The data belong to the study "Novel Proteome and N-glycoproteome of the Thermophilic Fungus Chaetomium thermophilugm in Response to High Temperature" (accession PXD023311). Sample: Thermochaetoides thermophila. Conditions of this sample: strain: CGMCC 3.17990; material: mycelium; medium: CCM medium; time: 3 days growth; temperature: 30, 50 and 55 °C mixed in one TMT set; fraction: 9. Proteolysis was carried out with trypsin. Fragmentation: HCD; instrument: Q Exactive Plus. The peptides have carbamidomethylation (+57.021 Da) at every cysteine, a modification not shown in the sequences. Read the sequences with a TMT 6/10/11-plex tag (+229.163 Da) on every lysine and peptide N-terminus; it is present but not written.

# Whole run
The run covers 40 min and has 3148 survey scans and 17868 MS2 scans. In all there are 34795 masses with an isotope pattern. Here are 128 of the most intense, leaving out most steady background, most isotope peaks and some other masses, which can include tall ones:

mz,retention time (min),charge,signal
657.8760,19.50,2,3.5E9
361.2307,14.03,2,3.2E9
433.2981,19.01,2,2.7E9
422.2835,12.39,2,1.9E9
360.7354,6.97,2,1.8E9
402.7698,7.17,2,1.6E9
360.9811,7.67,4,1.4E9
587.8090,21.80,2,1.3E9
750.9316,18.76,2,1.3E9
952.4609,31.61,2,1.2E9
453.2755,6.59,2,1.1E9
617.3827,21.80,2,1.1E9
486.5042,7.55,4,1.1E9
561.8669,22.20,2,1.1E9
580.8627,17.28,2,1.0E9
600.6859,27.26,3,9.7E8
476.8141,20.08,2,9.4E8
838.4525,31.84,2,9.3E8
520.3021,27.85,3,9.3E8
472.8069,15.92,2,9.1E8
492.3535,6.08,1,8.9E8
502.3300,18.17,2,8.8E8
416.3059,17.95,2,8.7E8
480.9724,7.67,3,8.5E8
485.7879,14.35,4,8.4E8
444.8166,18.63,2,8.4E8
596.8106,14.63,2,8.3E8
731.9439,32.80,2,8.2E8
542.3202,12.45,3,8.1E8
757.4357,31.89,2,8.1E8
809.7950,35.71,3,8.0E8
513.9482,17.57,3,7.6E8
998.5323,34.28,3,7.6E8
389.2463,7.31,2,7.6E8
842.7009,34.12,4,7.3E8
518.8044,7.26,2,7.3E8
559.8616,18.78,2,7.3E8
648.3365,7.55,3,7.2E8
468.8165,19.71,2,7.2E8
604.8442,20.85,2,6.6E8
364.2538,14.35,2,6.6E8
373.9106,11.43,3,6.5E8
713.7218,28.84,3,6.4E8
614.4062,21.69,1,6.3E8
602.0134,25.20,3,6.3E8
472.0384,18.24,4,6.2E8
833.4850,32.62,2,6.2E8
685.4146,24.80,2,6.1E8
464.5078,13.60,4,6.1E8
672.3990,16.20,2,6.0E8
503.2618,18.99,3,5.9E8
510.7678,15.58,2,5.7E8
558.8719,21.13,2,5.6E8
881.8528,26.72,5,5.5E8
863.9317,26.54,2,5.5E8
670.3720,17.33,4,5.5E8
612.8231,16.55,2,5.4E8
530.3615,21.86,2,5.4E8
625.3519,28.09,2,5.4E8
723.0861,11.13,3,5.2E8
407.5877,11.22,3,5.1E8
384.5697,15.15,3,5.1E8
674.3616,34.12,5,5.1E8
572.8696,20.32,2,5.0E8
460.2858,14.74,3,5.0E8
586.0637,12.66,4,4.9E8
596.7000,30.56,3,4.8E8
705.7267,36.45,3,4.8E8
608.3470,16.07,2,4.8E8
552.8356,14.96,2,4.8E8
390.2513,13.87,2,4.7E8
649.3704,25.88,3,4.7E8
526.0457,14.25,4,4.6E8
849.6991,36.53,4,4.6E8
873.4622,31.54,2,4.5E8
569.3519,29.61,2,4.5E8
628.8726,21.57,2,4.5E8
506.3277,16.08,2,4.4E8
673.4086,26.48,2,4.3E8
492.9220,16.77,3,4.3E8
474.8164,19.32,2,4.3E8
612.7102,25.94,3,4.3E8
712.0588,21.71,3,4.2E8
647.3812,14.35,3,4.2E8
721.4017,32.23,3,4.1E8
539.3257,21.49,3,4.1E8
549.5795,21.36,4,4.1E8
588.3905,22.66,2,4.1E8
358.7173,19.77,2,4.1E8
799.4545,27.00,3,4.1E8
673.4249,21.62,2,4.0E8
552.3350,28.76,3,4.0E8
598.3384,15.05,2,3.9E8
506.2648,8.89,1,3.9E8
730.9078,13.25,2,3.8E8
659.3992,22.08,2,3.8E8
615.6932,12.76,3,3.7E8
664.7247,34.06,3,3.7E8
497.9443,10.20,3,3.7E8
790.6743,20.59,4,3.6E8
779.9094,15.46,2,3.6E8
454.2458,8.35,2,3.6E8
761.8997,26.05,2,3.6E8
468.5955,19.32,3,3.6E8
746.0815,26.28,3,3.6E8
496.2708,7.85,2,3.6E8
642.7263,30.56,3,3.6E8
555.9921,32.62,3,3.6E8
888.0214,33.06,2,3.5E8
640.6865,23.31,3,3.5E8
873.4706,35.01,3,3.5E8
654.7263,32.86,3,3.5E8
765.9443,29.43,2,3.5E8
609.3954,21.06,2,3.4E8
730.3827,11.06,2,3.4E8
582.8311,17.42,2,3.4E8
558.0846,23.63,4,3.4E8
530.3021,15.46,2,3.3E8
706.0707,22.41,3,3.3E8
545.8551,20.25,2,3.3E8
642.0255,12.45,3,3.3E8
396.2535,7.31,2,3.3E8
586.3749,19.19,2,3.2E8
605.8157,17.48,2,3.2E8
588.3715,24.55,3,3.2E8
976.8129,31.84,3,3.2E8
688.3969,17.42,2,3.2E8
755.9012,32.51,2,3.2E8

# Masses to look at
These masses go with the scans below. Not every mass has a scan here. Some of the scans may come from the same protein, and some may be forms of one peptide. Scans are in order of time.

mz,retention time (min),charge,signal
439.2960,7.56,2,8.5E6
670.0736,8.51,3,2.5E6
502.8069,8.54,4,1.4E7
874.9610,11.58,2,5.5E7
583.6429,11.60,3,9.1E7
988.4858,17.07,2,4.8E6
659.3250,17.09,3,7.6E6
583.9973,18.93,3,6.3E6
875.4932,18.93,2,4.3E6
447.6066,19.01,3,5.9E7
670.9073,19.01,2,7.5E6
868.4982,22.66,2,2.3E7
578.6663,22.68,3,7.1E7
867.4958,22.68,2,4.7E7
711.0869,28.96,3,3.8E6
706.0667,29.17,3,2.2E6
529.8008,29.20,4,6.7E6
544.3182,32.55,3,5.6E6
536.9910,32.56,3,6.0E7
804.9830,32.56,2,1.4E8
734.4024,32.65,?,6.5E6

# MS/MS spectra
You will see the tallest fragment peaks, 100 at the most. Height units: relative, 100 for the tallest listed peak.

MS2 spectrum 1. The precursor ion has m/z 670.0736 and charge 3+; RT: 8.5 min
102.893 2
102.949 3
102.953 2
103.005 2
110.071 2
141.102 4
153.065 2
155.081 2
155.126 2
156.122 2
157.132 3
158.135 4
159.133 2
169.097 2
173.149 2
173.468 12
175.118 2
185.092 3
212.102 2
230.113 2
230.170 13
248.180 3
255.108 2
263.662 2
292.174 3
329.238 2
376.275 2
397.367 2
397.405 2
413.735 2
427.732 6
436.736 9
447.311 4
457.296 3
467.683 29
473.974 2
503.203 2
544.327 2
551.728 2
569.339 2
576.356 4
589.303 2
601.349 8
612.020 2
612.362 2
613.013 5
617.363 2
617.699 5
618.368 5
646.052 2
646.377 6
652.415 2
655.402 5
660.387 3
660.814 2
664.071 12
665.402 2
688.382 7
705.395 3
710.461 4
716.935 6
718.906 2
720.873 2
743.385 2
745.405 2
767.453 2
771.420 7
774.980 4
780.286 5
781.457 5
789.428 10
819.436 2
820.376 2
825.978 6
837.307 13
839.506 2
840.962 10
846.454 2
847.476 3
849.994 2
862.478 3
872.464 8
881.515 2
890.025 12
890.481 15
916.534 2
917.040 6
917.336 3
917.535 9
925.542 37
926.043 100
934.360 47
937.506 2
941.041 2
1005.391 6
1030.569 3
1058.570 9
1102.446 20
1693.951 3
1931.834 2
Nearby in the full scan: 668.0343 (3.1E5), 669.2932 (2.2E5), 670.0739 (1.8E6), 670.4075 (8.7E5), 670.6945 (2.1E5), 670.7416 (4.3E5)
Annotated peaks: 376.275 (y1 +K), 447.311 (y2 +A), 576.356 (y3 +E), 705.395 (y4 +E), 710.461 (y6²⁺ +KK), 473.974 (y6³⁺), 774.980 (y7²⁺ +E), 839.506 (y8²⁺ +E), 589.303 (b3 +TEE), 652.415 (b5²⁺ +KK), 716.935 (b6²⁺ +E), 781.457 (b7²⁺ +E), 664.071 (p-H2O³⁺), 230.170 (intact tag)
Peptide: TEEKKEEAK - 90%

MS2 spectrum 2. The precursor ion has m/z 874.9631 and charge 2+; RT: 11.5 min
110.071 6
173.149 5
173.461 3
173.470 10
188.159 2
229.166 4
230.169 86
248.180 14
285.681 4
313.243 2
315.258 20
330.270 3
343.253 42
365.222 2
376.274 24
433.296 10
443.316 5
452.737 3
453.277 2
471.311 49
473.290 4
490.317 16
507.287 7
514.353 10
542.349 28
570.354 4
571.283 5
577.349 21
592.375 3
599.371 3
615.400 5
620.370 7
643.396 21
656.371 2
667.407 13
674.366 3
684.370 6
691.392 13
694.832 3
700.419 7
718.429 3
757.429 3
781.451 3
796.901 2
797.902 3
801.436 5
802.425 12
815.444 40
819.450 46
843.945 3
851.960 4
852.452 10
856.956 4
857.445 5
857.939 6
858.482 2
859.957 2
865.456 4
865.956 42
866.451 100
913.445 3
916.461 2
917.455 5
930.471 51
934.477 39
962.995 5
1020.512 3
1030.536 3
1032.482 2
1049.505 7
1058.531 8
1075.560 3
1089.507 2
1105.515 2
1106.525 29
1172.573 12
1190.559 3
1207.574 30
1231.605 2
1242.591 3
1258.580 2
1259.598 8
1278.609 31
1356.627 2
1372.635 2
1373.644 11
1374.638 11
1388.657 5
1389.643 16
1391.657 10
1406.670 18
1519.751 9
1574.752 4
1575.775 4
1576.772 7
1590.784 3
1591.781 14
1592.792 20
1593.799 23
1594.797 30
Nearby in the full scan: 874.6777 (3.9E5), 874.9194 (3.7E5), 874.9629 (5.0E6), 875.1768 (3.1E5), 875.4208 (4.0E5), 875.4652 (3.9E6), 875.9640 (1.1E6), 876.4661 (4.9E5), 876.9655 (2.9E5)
Annotated peaks: 376.274 (y1 +K), 490.317 (y2 +N), 577.349 (y3 +S), 691.392 (y4 +N), 819.450 (y5 +Q), 934.477 (y6 +D), 1049.505 (y7 +D), 1106.525 (y8 +G), 1207.574 (y9 +T), 1278.609 (y10 +A), 1406.670 (y11 +Q), 343.253 (b1 +L), 471.311 (b2 +Q), 542.349 (b3 +A), 643.396 (b4 +T), 700.419 (b5 +G), 815.444 (b6 +D), 930.471 (b7 +D), 1058.531 (b8 +Q), 1172.573 (b9 +N), 1259.598 (b10 +S), 1373.644 (b11 +N), 473.290 (y2-NH3), 674.366 (y4-NH3), 801.436 (y5-H2O), 802.425 (y5-NH3), 916.461 (y6-H2O), 917.455 (y6-NH3), 1032.482 (y7-NH3), 1089.507 (y8-NH3), 1388.657 (y11-H2O), 1389.643 (y11-NH3), 694.832 (y11-H2O²⁺), 913.445 (b7-NH3), 1356.627 (b11-NH3), 315.258 (a1), 443.316 (a2), 514.353 (a3), 615.400 (a4), 1030.536 (a8), 1231.605 (a10), 865.956 (p-H2O²⁺), 866.451 (p-NH3²⁺), 230.169 (intact tag), 1374.638 (b11 iso1)
Peptide: LQATGDDQNSNK - 99%

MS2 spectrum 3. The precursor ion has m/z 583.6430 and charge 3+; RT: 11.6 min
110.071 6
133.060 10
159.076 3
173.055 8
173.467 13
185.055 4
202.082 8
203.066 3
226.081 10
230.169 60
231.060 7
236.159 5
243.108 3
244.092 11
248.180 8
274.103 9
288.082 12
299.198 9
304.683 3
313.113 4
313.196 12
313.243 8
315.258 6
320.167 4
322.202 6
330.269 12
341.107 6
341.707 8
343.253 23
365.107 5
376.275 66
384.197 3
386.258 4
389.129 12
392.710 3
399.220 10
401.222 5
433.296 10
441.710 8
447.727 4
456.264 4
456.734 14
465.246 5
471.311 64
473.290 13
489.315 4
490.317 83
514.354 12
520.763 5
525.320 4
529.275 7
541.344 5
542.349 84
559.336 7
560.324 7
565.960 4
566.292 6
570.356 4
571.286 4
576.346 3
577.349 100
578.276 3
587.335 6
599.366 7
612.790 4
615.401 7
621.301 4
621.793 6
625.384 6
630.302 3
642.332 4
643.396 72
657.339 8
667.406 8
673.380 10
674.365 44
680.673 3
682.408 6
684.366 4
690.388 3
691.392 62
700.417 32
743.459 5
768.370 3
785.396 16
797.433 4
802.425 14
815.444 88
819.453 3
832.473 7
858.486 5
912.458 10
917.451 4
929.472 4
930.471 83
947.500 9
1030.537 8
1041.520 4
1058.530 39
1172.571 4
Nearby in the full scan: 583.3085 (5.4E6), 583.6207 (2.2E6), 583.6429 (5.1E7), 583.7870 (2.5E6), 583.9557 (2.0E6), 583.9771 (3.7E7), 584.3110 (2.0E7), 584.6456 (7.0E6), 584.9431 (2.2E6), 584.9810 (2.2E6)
Same neutral mass as scan 2, in a different charge state and at about the same time. The peaks in common include scan 2's b7, b8, b9, y1, y2, y3, y4 and y5.
Annotated peaks: 376.275 (y1 +K), 490.317 (y2 +N), 577.349 (y3 +S), 691.392 (y4 +N), 819.453 (y5 +Q), 343.253 (b1 +L), 471.311 (b2 +Q), 542.349 (b3 +A), 643.396 (b4 +T), 700.417 (b5 +G), 815.444 (b6 +D), 930.471 (b7 +D), 1058.530 (b8 +Q), 1172.571 (b9 +N), 473.290 (y2-NH3), 559.336 (y3-H2O), 560.324 (y3-NH3), 673.380 (y4-H2O), 674.365 (y4-NH3), 802.425 (y5-NH3), 401.222 (y5-H2O²⁺), 917.451 (y6-NH3), 525.320 (b3-NH3), 625.384 (b4-H2O), 682.408 (b5-H2O), 797.433 (b6-H2O), 912.458 (b7-H2O), 315.258 (a1), 514.354 (a3), 615.401 (a4), 1030.537 (a8), 159.076 (int(TG)), 173.055 (int(GD)), 202.082 (int(NS)), 203.066 (int(DD-CO)), 231.060 (int(DD)), 243.108 (int(QN)), 244.092 (int(DQ)), 274.103 (int(TGD)), 288.082 (int(GDD)), 389.129 (int(TGDD)), 230.169 (intact tag)
Peptide: LQATGDDQNSNK - 99%

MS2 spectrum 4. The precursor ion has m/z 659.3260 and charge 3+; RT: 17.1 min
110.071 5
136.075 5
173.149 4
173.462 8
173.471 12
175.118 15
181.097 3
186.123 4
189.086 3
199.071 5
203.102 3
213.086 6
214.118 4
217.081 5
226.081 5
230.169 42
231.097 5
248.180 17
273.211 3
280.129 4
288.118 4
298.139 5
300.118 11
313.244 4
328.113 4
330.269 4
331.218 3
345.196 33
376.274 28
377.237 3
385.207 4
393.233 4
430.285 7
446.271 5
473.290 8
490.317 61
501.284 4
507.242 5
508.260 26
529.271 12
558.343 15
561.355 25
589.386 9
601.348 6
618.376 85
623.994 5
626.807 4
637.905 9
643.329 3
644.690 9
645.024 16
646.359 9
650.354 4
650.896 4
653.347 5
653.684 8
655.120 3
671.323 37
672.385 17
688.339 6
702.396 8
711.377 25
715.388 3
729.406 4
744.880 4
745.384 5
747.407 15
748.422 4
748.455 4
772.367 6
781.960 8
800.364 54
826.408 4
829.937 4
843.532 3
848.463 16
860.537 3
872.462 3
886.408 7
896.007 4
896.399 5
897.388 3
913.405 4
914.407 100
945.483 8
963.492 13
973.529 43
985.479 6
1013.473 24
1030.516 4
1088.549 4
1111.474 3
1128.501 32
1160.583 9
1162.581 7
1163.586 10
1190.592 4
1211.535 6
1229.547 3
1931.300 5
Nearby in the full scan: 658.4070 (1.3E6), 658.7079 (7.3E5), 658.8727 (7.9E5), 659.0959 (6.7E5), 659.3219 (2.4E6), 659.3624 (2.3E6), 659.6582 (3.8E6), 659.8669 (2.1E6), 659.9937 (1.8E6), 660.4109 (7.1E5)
Annotated peaks: 376.274 (y1 +K), 490.317 (y2 +N), 561.355 (y3 +A), 618.376 (y4 +G), 848.463 (y6 +TE), 963.492 (y7 +D), 393.233 (b1 +Y), 508.260 (b2 +D), 671.323 (b3 +Y), 800.364 (b4 +E), 914.407 (b5 +N), 1013.473 (b6 +V), 1128.501 (b7 +D), 1229.547 (b8 +T), 473.290 (y2-NH3), 601.348 (y4-NH3), 729.406 (y5-H2O), 945.483 (y7-H2O), 896.399 (b5-H2O), 897.388 (b5-NH3), 1111.474 (b7-NH3), 1211.535 (b8-H2O), 643.329 (a3), 772.367 (a4), 886.408 (a5), 985.479 (a6), 186.123 (int(NV-CO)), 189.086 (int(DT-CO)), 199.071 (int(DT-H2O)), 203.102 (int(TE-CO)), 213.086 (int(TE-H2O)), 214.118 (int(NV)), 217.081 (int(DT)), 231.097 (int(TE)), 288.118 (int(TEG)), 136.075 (immonium Y), 230.169 (intact tag)
Peptide: YDYENVDTEGANK - 99%

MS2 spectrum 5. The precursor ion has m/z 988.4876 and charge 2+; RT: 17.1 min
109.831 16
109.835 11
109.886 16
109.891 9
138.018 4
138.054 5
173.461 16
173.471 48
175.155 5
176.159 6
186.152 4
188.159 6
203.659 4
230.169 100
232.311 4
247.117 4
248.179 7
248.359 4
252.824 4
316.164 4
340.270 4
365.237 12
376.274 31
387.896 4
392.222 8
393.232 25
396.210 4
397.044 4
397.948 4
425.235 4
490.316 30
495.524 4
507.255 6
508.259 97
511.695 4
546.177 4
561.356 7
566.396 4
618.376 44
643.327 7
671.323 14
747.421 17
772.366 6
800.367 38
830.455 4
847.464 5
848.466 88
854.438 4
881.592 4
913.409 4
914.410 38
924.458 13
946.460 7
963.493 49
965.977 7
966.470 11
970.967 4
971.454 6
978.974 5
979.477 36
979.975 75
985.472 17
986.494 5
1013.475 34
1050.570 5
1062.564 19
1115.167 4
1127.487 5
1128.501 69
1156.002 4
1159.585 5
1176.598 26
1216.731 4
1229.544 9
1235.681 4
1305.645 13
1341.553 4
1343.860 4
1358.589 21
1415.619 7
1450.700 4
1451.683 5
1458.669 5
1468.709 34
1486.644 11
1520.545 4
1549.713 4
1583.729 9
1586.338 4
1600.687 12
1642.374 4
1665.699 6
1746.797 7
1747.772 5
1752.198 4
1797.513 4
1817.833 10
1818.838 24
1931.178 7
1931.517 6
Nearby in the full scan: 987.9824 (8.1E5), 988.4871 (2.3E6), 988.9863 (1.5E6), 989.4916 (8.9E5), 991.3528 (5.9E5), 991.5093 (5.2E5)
Same neutral mass as scan 4, in a different charge state and at about the same time. The peaks in common include that scan's b7, b8, y1, y2, y3, y4, y6 and y7.
Annotated peaks: 376.274 (y1 +K), 490.316 (y2 +N), 561.356 (y3 +A), 618.376 (y4 +G), 747.421 (y5 +E), 848.466 (y6 +T), 963.493 (y7 +D), 1062.564 (y8 +V), 1176.598 (y9 +N), 1305.645 (y10 +E), 1468.709 (y11 +Y), 1583.729 (y12 +D), 393.232 (b1 +Y), 508.259 (b2 +D), 671.323 (b3 +Y), 800.367 (b4 +E), 914.410 (b5 +N), 1013.475 (b6 +V), 1128.501 (b7 +D), 1229.544 (b8 +T), 1358.589 (b9 +E), 1415.619 (b10 +G), 1486.644 (b11 +A), 1600.687 (b12 +N), 830.455 (y6-H2O), 946.460 (y7-NH3), 1159.585 (y9-NH3), 1450.700 (y11-H2O), 1451.683 (y11-NH3), 1341.553 (b9-NH3), 365.237 (a1), 643.327 (a3), 772.366 (a4), 979.477 (p-H2O²⁺), 979.975 (p-NH3²⁺), 230.169 (intact tag)
Peptide: YDYENVDTEGANK - 99%

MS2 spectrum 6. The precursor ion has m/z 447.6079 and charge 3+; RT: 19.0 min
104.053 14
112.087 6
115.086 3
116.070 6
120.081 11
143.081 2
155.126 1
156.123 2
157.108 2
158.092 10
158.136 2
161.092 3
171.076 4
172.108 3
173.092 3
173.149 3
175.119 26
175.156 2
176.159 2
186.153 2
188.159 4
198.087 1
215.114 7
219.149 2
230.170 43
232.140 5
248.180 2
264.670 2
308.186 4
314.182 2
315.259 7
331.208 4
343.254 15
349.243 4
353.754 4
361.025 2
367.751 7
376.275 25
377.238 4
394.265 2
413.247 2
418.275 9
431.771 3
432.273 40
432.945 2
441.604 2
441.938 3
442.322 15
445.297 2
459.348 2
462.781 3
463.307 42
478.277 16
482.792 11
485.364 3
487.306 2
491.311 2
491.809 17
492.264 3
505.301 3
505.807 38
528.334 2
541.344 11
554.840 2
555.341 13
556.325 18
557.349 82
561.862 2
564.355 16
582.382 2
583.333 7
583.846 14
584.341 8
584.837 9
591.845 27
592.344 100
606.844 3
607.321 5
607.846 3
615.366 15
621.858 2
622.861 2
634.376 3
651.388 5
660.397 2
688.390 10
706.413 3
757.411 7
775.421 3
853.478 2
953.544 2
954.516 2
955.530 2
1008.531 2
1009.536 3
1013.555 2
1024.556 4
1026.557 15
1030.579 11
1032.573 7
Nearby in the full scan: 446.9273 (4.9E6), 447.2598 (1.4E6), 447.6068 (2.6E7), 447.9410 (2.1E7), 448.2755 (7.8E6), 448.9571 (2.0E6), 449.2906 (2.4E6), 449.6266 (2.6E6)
Annotated peaks: 175.119 (y1 +R), 232.140 (y2 +G), 331.208 (y3 +V), 478.277 (y4 +F), 607.321 (y5 +E), 482.792 (y6²⁺ +K), 377.238 (b1 +F), 367.751 (b2²⁺ +K), 432.273 (b3²⁺ +E), 505.807 (b4²⁺ +F), 555.341 (b5²⁺ +V), 583.846 (b6²⁺ +G), 157.108 (y1-H2O), 158.092 (y1-NH3), 215.114 (y2-NH3), 314.182 (y3-NH3), 349.243 (a1), 441.604 (p-H2O³⁺), 634.376 (int(KEF)), 112.087 (immonium R-NH3), 120.081 (immonium F), 230.170 (intact tag), 441.938 (p-H2O³⁺ iso1)
Peptide: FKEFVGR - 99%

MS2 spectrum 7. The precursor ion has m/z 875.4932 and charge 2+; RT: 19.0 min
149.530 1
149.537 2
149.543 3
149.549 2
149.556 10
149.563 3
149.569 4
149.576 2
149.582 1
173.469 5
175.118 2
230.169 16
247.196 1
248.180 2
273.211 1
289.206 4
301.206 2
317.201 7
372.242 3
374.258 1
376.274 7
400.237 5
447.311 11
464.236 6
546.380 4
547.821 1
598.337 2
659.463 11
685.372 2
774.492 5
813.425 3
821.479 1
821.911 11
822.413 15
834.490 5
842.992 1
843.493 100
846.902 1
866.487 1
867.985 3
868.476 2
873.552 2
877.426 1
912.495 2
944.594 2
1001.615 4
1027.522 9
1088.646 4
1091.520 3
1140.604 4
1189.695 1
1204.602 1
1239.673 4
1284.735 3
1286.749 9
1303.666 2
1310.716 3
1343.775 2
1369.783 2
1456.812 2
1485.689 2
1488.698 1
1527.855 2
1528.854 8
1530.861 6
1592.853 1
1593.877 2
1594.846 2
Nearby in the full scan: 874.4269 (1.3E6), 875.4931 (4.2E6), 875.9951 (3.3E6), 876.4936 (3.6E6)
Annotated peaks: 376.274 (y1 +K), 447.311 (y2 +A), 546.380 (y3 +V), 659.463 (y4 +L), 774.492 (y5 +D), 873.552 (y6 +V), 944.594 (y7 +A), 1001.615 (y8 +G), 1088.646 (y9 +S), 1189.695 (y10 +T), 1286.749 (y11 +P), 317.201 (b1 +S), 464.236 (b2 +M(ox)), 877.426 (b7), 1091.520 (b9 +VD), 1204.602 (b10 +L), 1303.666 (b11 +V), 1369.783 (y12-CH4SO), 400.237 (b2-CH4SO), 598.337 (b4-CH4SO), 685.372 (b5-CH4SO), 813.425 (b7-CH4SO), 912.495 (b8-CH4SO), 1027.522 (b9-CH4SO), 1140.604 (b10-CH4SO), 1239.673 (b11-CH4SO), 1310.716 (b12-CH4SO), 289.206 (a1), 843.493 (p-CH4SO²⁺), 866.487 (p-H2O²⁺), 230.169 (intact tag)
Peptide: SM(ox)PTSGAVDLVAK - 99%

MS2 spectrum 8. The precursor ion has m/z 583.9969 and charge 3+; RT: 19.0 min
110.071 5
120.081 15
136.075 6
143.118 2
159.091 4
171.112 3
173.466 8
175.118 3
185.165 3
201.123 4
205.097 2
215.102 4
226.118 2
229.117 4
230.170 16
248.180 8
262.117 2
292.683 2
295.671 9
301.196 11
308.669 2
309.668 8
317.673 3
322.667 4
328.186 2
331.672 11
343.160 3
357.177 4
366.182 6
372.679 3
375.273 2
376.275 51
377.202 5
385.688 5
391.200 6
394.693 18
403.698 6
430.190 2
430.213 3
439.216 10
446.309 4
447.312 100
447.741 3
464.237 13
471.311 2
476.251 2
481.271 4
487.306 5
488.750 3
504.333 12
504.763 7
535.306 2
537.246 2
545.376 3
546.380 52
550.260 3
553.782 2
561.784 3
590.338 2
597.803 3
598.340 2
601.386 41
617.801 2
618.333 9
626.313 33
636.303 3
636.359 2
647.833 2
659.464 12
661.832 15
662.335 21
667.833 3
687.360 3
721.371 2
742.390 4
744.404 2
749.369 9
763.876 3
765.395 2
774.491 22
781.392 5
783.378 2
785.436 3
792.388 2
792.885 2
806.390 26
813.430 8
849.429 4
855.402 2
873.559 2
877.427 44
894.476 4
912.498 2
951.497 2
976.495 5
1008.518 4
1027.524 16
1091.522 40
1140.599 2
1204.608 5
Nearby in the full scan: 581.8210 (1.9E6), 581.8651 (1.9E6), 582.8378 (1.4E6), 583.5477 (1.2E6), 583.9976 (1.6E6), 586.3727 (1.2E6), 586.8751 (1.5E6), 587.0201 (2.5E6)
The same neutral mass as scan 7, at another charge and at about the same time. Shared peaks include scan 7's b9, b10, y1, y2, y3, y4, y5 and y6.
Annotated peaks: 376.275 (y1 +K), 447.312 (y2 +A), 546.380 (y3 +V), 659.464 (y4 +L), 774.491 (y5 +D), 873.559 (y6 +V), 464.237 (b2 +SM(ox)), 662.335 (b4 +PT), 749.369 (b5 +S), 806.390 (b6 +G), 877.427 (b7 +A), 976.495 (b8 +V), 1091.522 (b9 +D), 1204.608 (b10 +L), 598.340 (b4-CH4SO), 742.390 (b6-CH4SO), 813.430 (b7-CH4SO), 912.498 (b8-CH4SO), 1027.524 (b9-CH4SO), 721.371 (a5), 849.429 (a7), 143.118 (int(AV-CO)), 171.112 (int(AV)), 201.123 (int(DL-CO)), 215.102 (int(VD)), 229.117 (int(DL)), 328.186 (int(VDL)), 343.160 (int(PTSG)), 230.170 (intact tag)
Peptide: SM(ox)PTSGAVDLVAK - 98%

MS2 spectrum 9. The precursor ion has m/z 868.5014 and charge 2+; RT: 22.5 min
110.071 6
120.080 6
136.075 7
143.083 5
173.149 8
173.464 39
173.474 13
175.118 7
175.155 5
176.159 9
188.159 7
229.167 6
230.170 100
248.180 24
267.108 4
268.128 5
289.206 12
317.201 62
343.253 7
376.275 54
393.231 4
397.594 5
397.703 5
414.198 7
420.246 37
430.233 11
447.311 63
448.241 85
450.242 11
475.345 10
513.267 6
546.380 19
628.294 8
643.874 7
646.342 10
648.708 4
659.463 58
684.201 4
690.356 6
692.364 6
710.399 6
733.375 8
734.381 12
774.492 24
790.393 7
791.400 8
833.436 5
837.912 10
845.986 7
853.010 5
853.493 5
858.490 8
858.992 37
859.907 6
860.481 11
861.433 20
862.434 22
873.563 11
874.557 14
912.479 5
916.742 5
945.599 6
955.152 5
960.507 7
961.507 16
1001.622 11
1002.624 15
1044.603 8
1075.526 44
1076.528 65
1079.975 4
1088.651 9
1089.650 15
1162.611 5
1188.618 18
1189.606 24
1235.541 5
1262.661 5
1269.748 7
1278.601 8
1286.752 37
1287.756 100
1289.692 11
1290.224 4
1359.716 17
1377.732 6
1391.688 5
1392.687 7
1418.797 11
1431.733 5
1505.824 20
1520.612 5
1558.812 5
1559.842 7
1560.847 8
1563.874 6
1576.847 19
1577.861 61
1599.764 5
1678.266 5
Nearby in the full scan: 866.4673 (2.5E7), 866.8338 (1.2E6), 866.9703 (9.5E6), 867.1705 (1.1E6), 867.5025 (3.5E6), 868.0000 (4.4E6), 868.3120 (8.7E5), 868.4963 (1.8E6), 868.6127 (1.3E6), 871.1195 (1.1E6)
Annotated peaks: 376.275 (y1 +K), 447.311 (y2 +A), 546.380 (y3 +V), 659.463 (y4 +L), 774.492 (y5 +D), 873.563 (y6 +V), 1001.622 (y8 +GA), 1088.651 (y9 +S), 1286.752 (y11 +PT), 643.874 (y11²⁺), 317.201 (b1 +S), 448.241 (b2 +M), 646.342 (b4 +PT), 733.375 (b5 +S), 790.393 (b6 +G), 861.433 (b7 +A), 960.507 (b8 +V), 1075.526 (b9 +D), 1188.618 (b10 +L), 430.233 (b2-H2O), 289.206 (a1), 420.246 (a2), 833.436 (a7), 858.490 (p-H2O²⁺), 858.992 (p-NH3²⁺), 414.198 (int(PTSGA)), 513.267 (int(PTSGAV)), 230.170 (intact tag), 734.381 (b5 iso1), 791.400 (b6 iso1), 862.434 (b7 iso1), 961.507 (b8 iso1), 1002.624 (y8 iso1), 1076.528 (b9 iso1), 1089.650 (y9 iso1), 1287.756 (y11 iso1)
Peptide: SMPTSGAVDLVAK via the M+2 peak - 99%

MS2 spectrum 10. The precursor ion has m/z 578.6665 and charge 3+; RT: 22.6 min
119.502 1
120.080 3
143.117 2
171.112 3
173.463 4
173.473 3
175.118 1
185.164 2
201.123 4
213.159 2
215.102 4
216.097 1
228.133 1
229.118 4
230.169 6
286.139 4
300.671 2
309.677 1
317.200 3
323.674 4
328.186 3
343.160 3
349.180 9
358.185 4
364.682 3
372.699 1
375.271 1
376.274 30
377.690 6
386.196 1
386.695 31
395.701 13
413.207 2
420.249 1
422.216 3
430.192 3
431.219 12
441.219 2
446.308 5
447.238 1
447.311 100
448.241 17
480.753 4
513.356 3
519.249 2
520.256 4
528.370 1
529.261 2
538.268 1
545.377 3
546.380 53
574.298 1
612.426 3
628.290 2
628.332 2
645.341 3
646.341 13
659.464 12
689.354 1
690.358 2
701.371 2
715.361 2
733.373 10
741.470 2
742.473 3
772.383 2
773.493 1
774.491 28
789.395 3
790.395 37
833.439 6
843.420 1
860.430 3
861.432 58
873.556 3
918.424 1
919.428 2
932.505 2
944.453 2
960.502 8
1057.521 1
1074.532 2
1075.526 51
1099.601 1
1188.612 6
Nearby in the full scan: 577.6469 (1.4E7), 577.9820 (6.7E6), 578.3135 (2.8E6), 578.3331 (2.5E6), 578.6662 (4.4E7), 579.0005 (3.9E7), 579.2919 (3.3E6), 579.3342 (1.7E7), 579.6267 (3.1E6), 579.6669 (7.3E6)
Compared with scan 8, this peptide measures about 15.99 Da lighter. The peaks in common include scan 8's y1, y2, y3, y4, y5 and y6. Shifted by that mass: scan 8's b2 to 448.241, b4 to 646.341, b5 to 733.373, b6 to 790.395, b7 to 861.432.
Annotated peaks: 376.274 (y1 +K), 447.311 (y2 +A), 546.380 (y3 +V), 659.464 (y4 +L), 774.491 (y5 +D), 873.556 (y6 +V), 317.200 (b1 +S), 448.241 (b2 +M), 646.341 (b4 +PT), 733.373 (b5 +S), 790.395 (b6 +G), 861.432 (b7 +A), 960.502 (b8 +V), 1075.526 (b9 +D), 1188.612 (b10 +L), 528.370 (y3-H2O), 628.332 (b4-H2O), 715.361 (b5-H2O), 772.383 (b6-H2O), 843.420 (b7-H2O), 1057.521 (b9-H2O), 420.249 (a2), 833.439 (a7), 932.505 (a8), 143.117 (int(AV-CO)), 171.112 (int(AV)), 185.164 (int(LV-CO)), 201.123 (int(DL-CO)), 213.159 (int(LV)), 215.102 (int(VD)), 216.097 (int(SGA)), 228.133 (int(GAV)), 229.118 (int(DL)), 286.139 (int(PTS)), 328.186 (int(VDL)), 343.160 (int(PTSG)), 230.169 (intact tag)
Peptide: SMPTSGAVDLVAK - 99%

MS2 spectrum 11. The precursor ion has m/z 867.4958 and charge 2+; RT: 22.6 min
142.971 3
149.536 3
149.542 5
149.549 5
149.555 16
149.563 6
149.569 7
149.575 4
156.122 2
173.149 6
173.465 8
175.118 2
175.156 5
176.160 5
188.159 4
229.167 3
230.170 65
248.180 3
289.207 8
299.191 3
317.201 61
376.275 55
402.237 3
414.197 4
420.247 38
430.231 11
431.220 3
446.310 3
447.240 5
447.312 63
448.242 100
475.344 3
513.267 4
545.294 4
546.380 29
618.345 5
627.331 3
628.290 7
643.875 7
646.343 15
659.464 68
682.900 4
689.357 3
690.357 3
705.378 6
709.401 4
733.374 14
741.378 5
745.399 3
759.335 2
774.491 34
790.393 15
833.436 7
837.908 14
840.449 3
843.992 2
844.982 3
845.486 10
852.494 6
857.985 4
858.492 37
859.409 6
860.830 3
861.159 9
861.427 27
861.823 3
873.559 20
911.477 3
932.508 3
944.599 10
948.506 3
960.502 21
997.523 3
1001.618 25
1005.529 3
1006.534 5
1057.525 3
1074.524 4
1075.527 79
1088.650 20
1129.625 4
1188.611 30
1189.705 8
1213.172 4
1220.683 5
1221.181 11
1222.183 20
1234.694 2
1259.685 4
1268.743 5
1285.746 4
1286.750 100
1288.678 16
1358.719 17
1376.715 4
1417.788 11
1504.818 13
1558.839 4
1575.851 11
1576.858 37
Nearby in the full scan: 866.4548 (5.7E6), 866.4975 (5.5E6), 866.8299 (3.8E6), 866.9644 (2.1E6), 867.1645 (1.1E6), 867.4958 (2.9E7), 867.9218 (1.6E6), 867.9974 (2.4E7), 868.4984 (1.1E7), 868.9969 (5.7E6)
The same neutral mass as scan 10, at another charge and at about the same time. The peaks in common include that scan's b9, b10, y1, y2, y3, y4, y5 and y6.
Annotated peaks: 376.275 (y1 +K), 447.312 (y2 +A), 546.380 (y3 +V), 659.464 (y4 +L), 774.491 (y5 +D), 873.559 (y6 +V), 944.599 (y7 +A), 1001.618 (y8 +G), 1088.650 (y9 +S), 1189.705 (y10 +T), 1286.750 (y11 +P), 643.875 (y11²⁺), 1417.788 (y12 +M), 709.401 (y12²⁺), 317.201 (b1 +S), 448.242 (b2 +M), 545.294 (b3 +P), 646.343 (b4 +T), 733.374 (b5 +S), 790.393 (b6 +G), 861.427 (b7 +A), 960.502 (b8 +V), 1075.527 (b9 +D), 1188.611 (b10 +L), 1358.719 (b12 +VA), 1268.743 (y11-H2O), 430.231 (b2-H2O), 1057.525 (b9-H2O), 289.207 (a1), 420.247 (a2), 618.345 (a4), 705.378 (a5), 833.436 (a7), 932.508 (a8), 858.492 (p-H2O²⁺), 414.197 (int(PTSGA)), 513.267 (int(PTSGAV)), 230.170 (intact tag)
Peptide: SMPTSGAVDLVAK - 99%

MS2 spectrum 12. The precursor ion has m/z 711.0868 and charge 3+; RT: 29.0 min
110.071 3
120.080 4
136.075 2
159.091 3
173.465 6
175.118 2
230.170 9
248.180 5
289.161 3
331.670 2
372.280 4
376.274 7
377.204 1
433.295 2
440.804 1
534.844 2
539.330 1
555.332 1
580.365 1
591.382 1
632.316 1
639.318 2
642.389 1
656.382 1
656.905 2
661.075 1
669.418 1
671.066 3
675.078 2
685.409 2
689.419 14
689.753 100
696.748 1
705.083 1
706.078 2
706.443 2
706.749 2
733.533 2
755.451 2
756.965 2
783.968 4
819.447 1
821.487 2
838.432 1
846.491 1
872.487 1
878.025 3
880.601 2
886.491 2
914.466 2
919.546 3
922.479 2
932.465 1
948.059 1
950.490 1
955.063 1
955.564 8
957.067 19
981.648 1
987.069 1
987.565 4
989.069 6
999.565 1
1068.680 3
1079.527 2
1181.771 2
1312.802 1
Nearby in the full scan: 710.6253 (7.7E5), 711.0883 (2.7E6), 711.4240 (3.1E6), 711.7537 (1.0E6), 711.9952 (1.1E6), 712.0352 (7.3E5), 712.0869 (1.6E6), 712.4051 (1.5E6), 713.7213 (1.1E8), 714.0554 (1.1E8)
Annotated peaks: 376.274 (y1 +K), 733.533 (y2 +K), 880.601 (y3 +F), 440.804 (y3²⁺), 981.648 (y4 +T), 1068.680 (y5 +S), 534.844 (y5²⁺), 1181.771 (y6 +L), 591.382 (y6²⁺), 1312.802 (y7 +M), 656.905 (y7²⁺), 706.443 (y8²⁺ +V), 756.965 (y9²⁺ +T), 821.487 (y10²⁺ +E), 878.025 (y11²⁺ +I), 377.204 (b1 +M(ox)), 819.447 (b5), 950.490 (b6 +M), 555.332 (b3-CH4SO), 656.382 (b4-CH4SO), 755.451 (b5-CH4SO), 886.491 (b6-CH4SO), 689.753 (p-CH4SO³⁺), 705.083 (p-H2O³⁺), 120.080 (immonium F), 230.170 (intact tag)
Peptide: M(ox)IETVMLSTFKK - 99%

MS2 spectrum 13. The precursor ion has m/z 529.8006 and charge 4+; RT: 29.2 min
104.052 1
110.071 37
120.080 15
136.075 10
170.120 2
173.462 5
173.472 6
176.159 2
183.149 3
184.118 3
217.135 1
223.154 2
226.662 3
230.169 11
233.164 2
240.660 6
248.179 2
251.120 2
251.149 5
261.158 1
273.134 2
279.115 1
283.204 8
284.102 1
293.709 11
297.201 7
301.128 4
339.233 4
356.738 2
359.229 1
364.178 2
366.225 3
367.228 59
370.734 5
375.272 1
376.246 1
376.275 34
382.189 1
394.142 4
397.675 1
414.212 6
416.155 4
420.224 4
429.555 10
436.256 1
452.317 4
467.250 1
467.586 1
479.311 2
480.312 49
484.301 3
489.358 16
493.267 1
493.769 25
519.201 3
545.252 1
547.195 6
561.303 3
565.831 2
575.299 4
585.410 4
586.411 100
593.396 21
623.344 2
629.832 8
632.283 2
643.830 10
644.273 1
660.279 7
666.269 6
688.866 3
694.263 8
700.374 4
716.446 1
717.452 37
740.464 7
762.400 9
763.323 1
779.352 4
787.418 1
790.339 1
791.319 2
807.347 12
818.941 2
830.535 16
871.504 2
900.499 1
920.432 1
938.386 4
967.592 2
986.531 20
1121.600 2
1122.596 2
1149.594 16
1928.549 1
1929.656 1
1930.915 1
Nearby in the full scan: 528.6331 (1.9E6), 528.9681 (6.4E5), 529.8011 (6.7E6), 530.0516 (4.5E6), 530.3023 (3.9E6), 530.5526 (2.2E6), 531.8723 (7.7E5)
Annotated peaks: 376.275 (y1 +K), 489.358 (y2 +L), 586.411 (y3 +P), 293.709 (y3²⁺), 717.452 (y4 +M), 359.229 (y4²⁺), 830.535 (y5 +L), 967.592 (y6 +H), 484.301 (y6²⁺), 565.831 (y7²⁺ +Y), 623.344 (y8²⁺ +D), 688.866 (y9²⁺ +M), 762.400 (y10²⁺ +F), 818.941 (y11²⁺ +L), 367.228 (b1 +H), 184.118 (b1²⁺), 480.312 (b2 +I), 240.660 (b2²⁺), 593.396 (b3 +L), 297.201 (b3²⁺), 740.464 (b4 +F), 370.734 (b4²⁺), 871.504 (b5 +M), 436.256 (b5²⁺), 986.531 (b6 +D), 493.769 (b6²⁺), 1149.594 (b7 +Y), 575.299 (b7²⁺), 643.830 (b8²⁺ +H), 429.555 (b8³⁺), 700.374 (b9²⁺ +L), 467.250 (b9³⁺), 339.233 (a1), 452.317 (a2), 1121.600 (a7), 223.154 (int(HL-CO)), 233.164 (int(LF-CO)), 251.120 (int(FM-CO)), 251.149 (int(HL)), 261.158 (int(LF)), 273.134 (int(YH-CO)), 279.115 (int(FM)), 301.128 (int(YH)), 382.189 (int(HLM)), 394.142 (int(FMD)), 414.212 (int(YHL)), 416.155 (int(DYH)), 545.252 (int(YHLM)), 547.195 (int(MDYH)), 104.052 (immonium M), 110.071 (immonium H), 120.080 (immonium F), 136.075 (immonium Y), 230.169 (intact tag), 467.586 (b9³⁺ iso1), 1122.596 (a7 iso1)
Peptide: HILFMDYHLMPLK - 99%

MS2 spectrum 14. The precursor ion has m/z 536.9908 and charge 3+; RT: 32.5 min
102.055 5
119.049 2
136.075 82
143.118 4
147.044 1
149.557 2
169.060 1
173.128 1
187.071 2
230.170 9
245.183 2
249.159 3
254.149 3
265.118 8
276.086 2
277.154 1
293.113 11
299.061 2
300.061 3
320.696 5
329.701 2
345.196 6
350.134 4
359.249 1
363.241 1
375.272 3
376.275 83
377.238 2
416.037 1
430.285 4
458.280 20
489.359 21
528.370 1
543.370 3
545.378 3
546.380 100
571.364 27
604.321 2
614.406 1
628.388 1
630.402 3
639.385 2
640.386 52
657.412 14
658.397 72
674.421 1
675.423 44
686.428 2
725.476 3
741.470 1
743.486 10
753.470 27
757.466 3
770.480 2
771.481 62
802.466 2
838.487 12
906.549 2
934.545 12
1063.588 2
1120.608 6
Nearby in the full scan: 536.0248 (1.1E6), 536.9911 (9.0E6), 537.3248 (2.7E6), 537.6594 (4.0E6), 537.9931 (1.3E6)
Annotated peaks: 376.275 (y1 +K), 489.359 (y2 +I), 245.183 (y2²⁺), 546.380 (y3 +G), 675.423 (y4 +E), 838.487 (y5 +Y), 345.196 (b1 +D), 458.280 (b2 +L), 571.364 (b3 +I), 658.397 (b4 +S), 771.481 (b5 +L), 934.545 (b6 +Y), 1063.588 (b7 +E), 1120.608 (b8 +G), 359.249 (y1-NH3), 528.370 (y3-H2O), 657.412 (y4-H2O), 329.701 (y4-NH3²⁺), 640.386 (b4-H2O), 753.470 (b5-H2O), 430.285 (a2), 543.370 (a3), 630.402 (a4), 743.486 (a5), 906.549 (a6), 169.060 (int(EG-H2O)), 187.071 (int(EG)), 249.159 (int(LY-CO)), 265.118 (int(YE-CO)), 277.154 (int(LY)), 293.113 (int(YE)), 350.134 (int(YEG)), 102.055 (immonium E), 136.075 (immonium Y), 230.170 (intact tag)
Peptide: DLISLYEGIK - 99%

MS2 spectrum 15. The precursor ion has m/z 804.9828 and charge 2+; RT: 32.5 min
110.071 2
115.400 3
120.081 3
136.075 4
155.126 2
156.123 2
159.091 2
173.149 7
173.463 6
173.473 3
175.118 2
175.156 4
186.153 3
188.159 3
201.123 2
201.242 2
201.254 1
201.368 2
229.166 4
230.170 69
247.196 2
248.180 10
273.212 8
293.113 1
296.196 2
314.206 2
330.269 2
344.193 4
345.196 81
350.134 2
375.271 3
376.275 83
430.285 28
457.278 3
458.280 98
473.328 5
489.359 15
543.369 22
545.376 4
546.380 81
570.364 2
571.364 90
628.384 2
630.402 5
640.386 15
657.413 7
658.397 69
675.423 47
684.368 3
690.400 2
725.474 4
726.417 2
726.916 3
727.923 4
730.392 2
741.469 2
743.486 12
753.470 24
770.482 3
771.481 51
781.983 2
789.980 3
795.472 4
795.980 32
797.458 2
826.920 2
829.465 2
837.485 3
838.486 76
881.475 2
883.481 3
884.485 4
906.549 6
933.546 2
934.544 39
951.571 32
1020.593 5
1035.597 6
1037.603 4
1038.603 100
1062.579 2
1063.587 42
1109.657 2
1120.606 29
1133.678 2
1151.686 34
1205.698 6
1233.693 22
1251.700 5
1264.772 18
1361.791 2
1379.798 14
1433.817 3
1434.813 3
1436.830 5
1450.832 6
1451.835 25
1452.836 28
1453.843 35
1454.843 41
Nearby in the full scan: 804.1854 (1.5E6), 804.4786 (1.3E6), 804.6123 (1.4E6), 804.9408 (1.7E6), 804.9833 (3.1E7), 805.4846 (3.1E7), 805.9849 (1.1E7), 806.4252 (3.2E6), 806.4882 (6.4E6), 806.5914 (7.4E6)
Same neutral mass as scan 14, at another charge and at about the same time. Shared peaks include scan 14's b6, b7, b8, y1, y2, y3, y4 and y5.
Annotated peaks: 376.275 (y1 +K), 489.359 (y2 +I), 546.380 (y3 +G), 675.423 (y4 +E), 838.486 (y5 +Y), 951.571 (y6 +L), 1038.603 (y7 +S), 1151.686 (y8 +I), 1264.772 (y9 +L), 345.196 (b1 +D), 458.280 (b2 +L), 571.364 (b3 +I), 658.397 (b4 +S), 771.481 (b5 +L), 934.544 (b6 +Y), 1063.587 (b7 +E), 1120.606 (b8 +G), 1233.693 (b9 +I), 657.413 (y4-H2O), 1020.593 (y7-H2O), 1133.678 (y8-H2O), 640.386 (b4-H2O), 753.470 (b5-H2O), 430.285 (a2), 543.369 (a3), 630.402 (a4), 743.486 (a5), 906.549 (a6), 1035.597 (a7), 1205.698 (a9), 795.980 (p-H2O²⁺), 201.123 (int(IS)), 293.113 (int(YE)), 296.196 (int(LIS-H2O)), 314.206 (int(LIS)), 350.134 (int(YEG)), 136.075 (immonium Y), 230.170 (intact tag)
Peptide: DLISLYEGIK - 99%

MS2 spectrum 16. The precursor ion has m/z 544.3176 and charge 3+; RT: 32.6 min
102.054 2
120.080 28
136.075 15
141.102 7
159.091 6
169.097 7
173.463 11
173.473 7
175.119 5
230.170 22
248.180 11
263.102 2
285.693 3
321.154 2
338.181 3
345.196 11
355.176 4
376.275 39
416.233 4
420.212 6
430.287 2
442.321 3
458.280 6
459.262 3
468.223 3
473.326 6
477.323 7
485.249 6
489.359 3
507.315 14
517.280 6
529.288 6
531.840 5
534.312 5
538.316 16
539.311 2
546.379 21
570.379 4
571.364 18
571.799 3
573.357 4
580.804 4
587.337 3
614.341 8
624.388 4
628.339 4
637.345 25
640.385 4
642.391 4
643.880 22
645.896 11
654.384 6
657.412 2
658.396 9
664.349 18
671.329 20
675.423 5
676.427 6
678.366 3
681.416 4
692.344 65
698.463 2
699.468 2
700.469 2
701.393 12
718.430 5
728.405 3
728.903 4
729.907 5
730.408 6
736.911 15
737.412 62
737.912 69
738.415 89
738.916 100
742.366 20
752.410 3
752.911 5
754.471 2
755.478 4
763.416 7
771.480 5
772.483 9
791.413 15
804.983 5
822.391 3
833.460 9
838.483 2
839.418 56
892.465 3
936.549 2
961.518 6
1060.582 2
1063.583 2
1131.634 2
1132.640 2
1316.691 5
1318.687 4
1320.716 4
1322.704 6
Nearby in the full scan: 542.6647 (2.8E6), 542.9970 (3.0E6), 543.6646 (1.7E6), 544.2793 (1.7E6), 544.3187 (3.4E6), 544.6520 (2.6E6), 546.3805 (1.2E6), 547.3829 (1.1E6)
Against scan 15, this peptide measures about 21.98 Da heavier. The peaks in common include scan 15's b1, b2, b3, b4, b5, y1, y2 and y3. Moved by the same mass: that scan's y7 to 1060.582.
Annotated peaks: 376.275 (y1 +K), 489.359 (y2 +I), 546.379 (y3 +G), 1060.582 (y7), 587.337 (y8²⁺ +I), 643.880 (y9²⁺ +L), 345.196 (b1 +D), 458.280 (b2 +L), 571.364 (b3 +I), 658.396 (b4 +S), 771.480 (b5 +L), 640.385 (b4-H2O), 430.287 (a2), 538.316 (p-H2O³⁺), 136.075 (immonium Y), 230.170 (intact tag)
Peptide: DLISLYEGIK with a sodium ion in place of a proton (+21.982 Da) (unlocalised) - 90%

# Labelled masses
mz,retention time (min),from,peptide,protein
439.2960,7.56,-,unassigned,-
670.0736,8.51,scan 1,TEEKKEEAK,Uncharacterized protein (G0S9G5)
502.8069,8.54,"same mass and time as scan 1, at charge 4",TEEKKEEAK,Uncharacterized protein (G0S9G5)
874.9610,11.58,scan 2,LQATGDDQNSNK,GrpE protein homolog (G0S257)
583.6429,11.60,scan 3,LQATGDDQNSNK,GrpE protein homolog (G0S257)
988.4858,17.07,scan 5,YDYENVDTEGANK,Phosphoglucomutase (G0S0K2)
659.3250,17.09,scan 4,YDYENVDTEGANK,Phosphoglucomutase (G0S0K2)
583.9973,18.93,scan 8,SM(ox)PTSGAVDLVAK,Phosphoglucomutase (G0S0K2)
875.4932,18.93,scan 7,SM(ox)PTSGAVDLVAK,Phosphoglucomutase (G0S0K2)
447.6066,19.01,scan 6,FKEFVGR,Phosphoglucomutase (G0S0K2)
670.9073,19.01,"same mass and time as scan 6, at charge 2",FKEFVGR,Phosphoglucomutase (G0S0K2)
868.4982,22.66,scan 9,SMPTSGAVDLVAK via the M+2 peak,Phosphoglucomutase (G0S0K2)
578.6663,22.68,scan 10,SMPTSGAVDLVAK,Phosphoglucomutase (G0S0K2)
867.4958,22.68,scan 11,SMPTSGAVDLVAK,Phosphoglucomutase (G0S0K2)
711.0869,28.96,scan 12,M(ox)IETVMLSTFKK,GrpE protein homolog (G0S257)
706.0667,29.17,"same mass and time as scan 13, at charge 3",HILFMDYHLMPLK,Uncharacterized protein (G0S9G5)
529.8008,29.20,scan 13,HILFMDYHLMPLK,Uncharacterized protein (G0S9G5)
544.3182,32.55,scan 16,"DLISLYEGIK, carrying a sodium ion in place of a proton (+21.982 Da) at an undetermined site",GrpE protein homolog (G0S257)
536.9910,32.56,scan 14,DLISLYEGIK,GrpE protein homolog (G0S257)
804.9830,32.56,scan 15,DLISLYEGIK,GrpE protein homolog (G0S257)
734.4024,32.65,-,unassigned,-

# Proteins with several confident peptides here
- Scans 1 and 13: 2 peptides of Uncharacterized protein (CTHT_0045800, G0S9G5, Chaetomium thermophilum). These scans cover residues 114-126 and 306-314 of its 321 residues.
- Scans 2, 3, 12, 14, 15 and 16: 3 peptides of GrpE protein homolog (CTHT_0016060, G0S257, Chaetomium thermophilum). These scans cover residues 169-202 of its 262 residues.
- Scans 4, 5, 6, 7, 8, 9, 10 and 11: 3 peptides of Phosphoglucomutase (CTHT_0010310, G0S0K2, Chaetomium thermophilum). These scans cover residues 324-336, 425-437 and 541-547 of its 554 residues.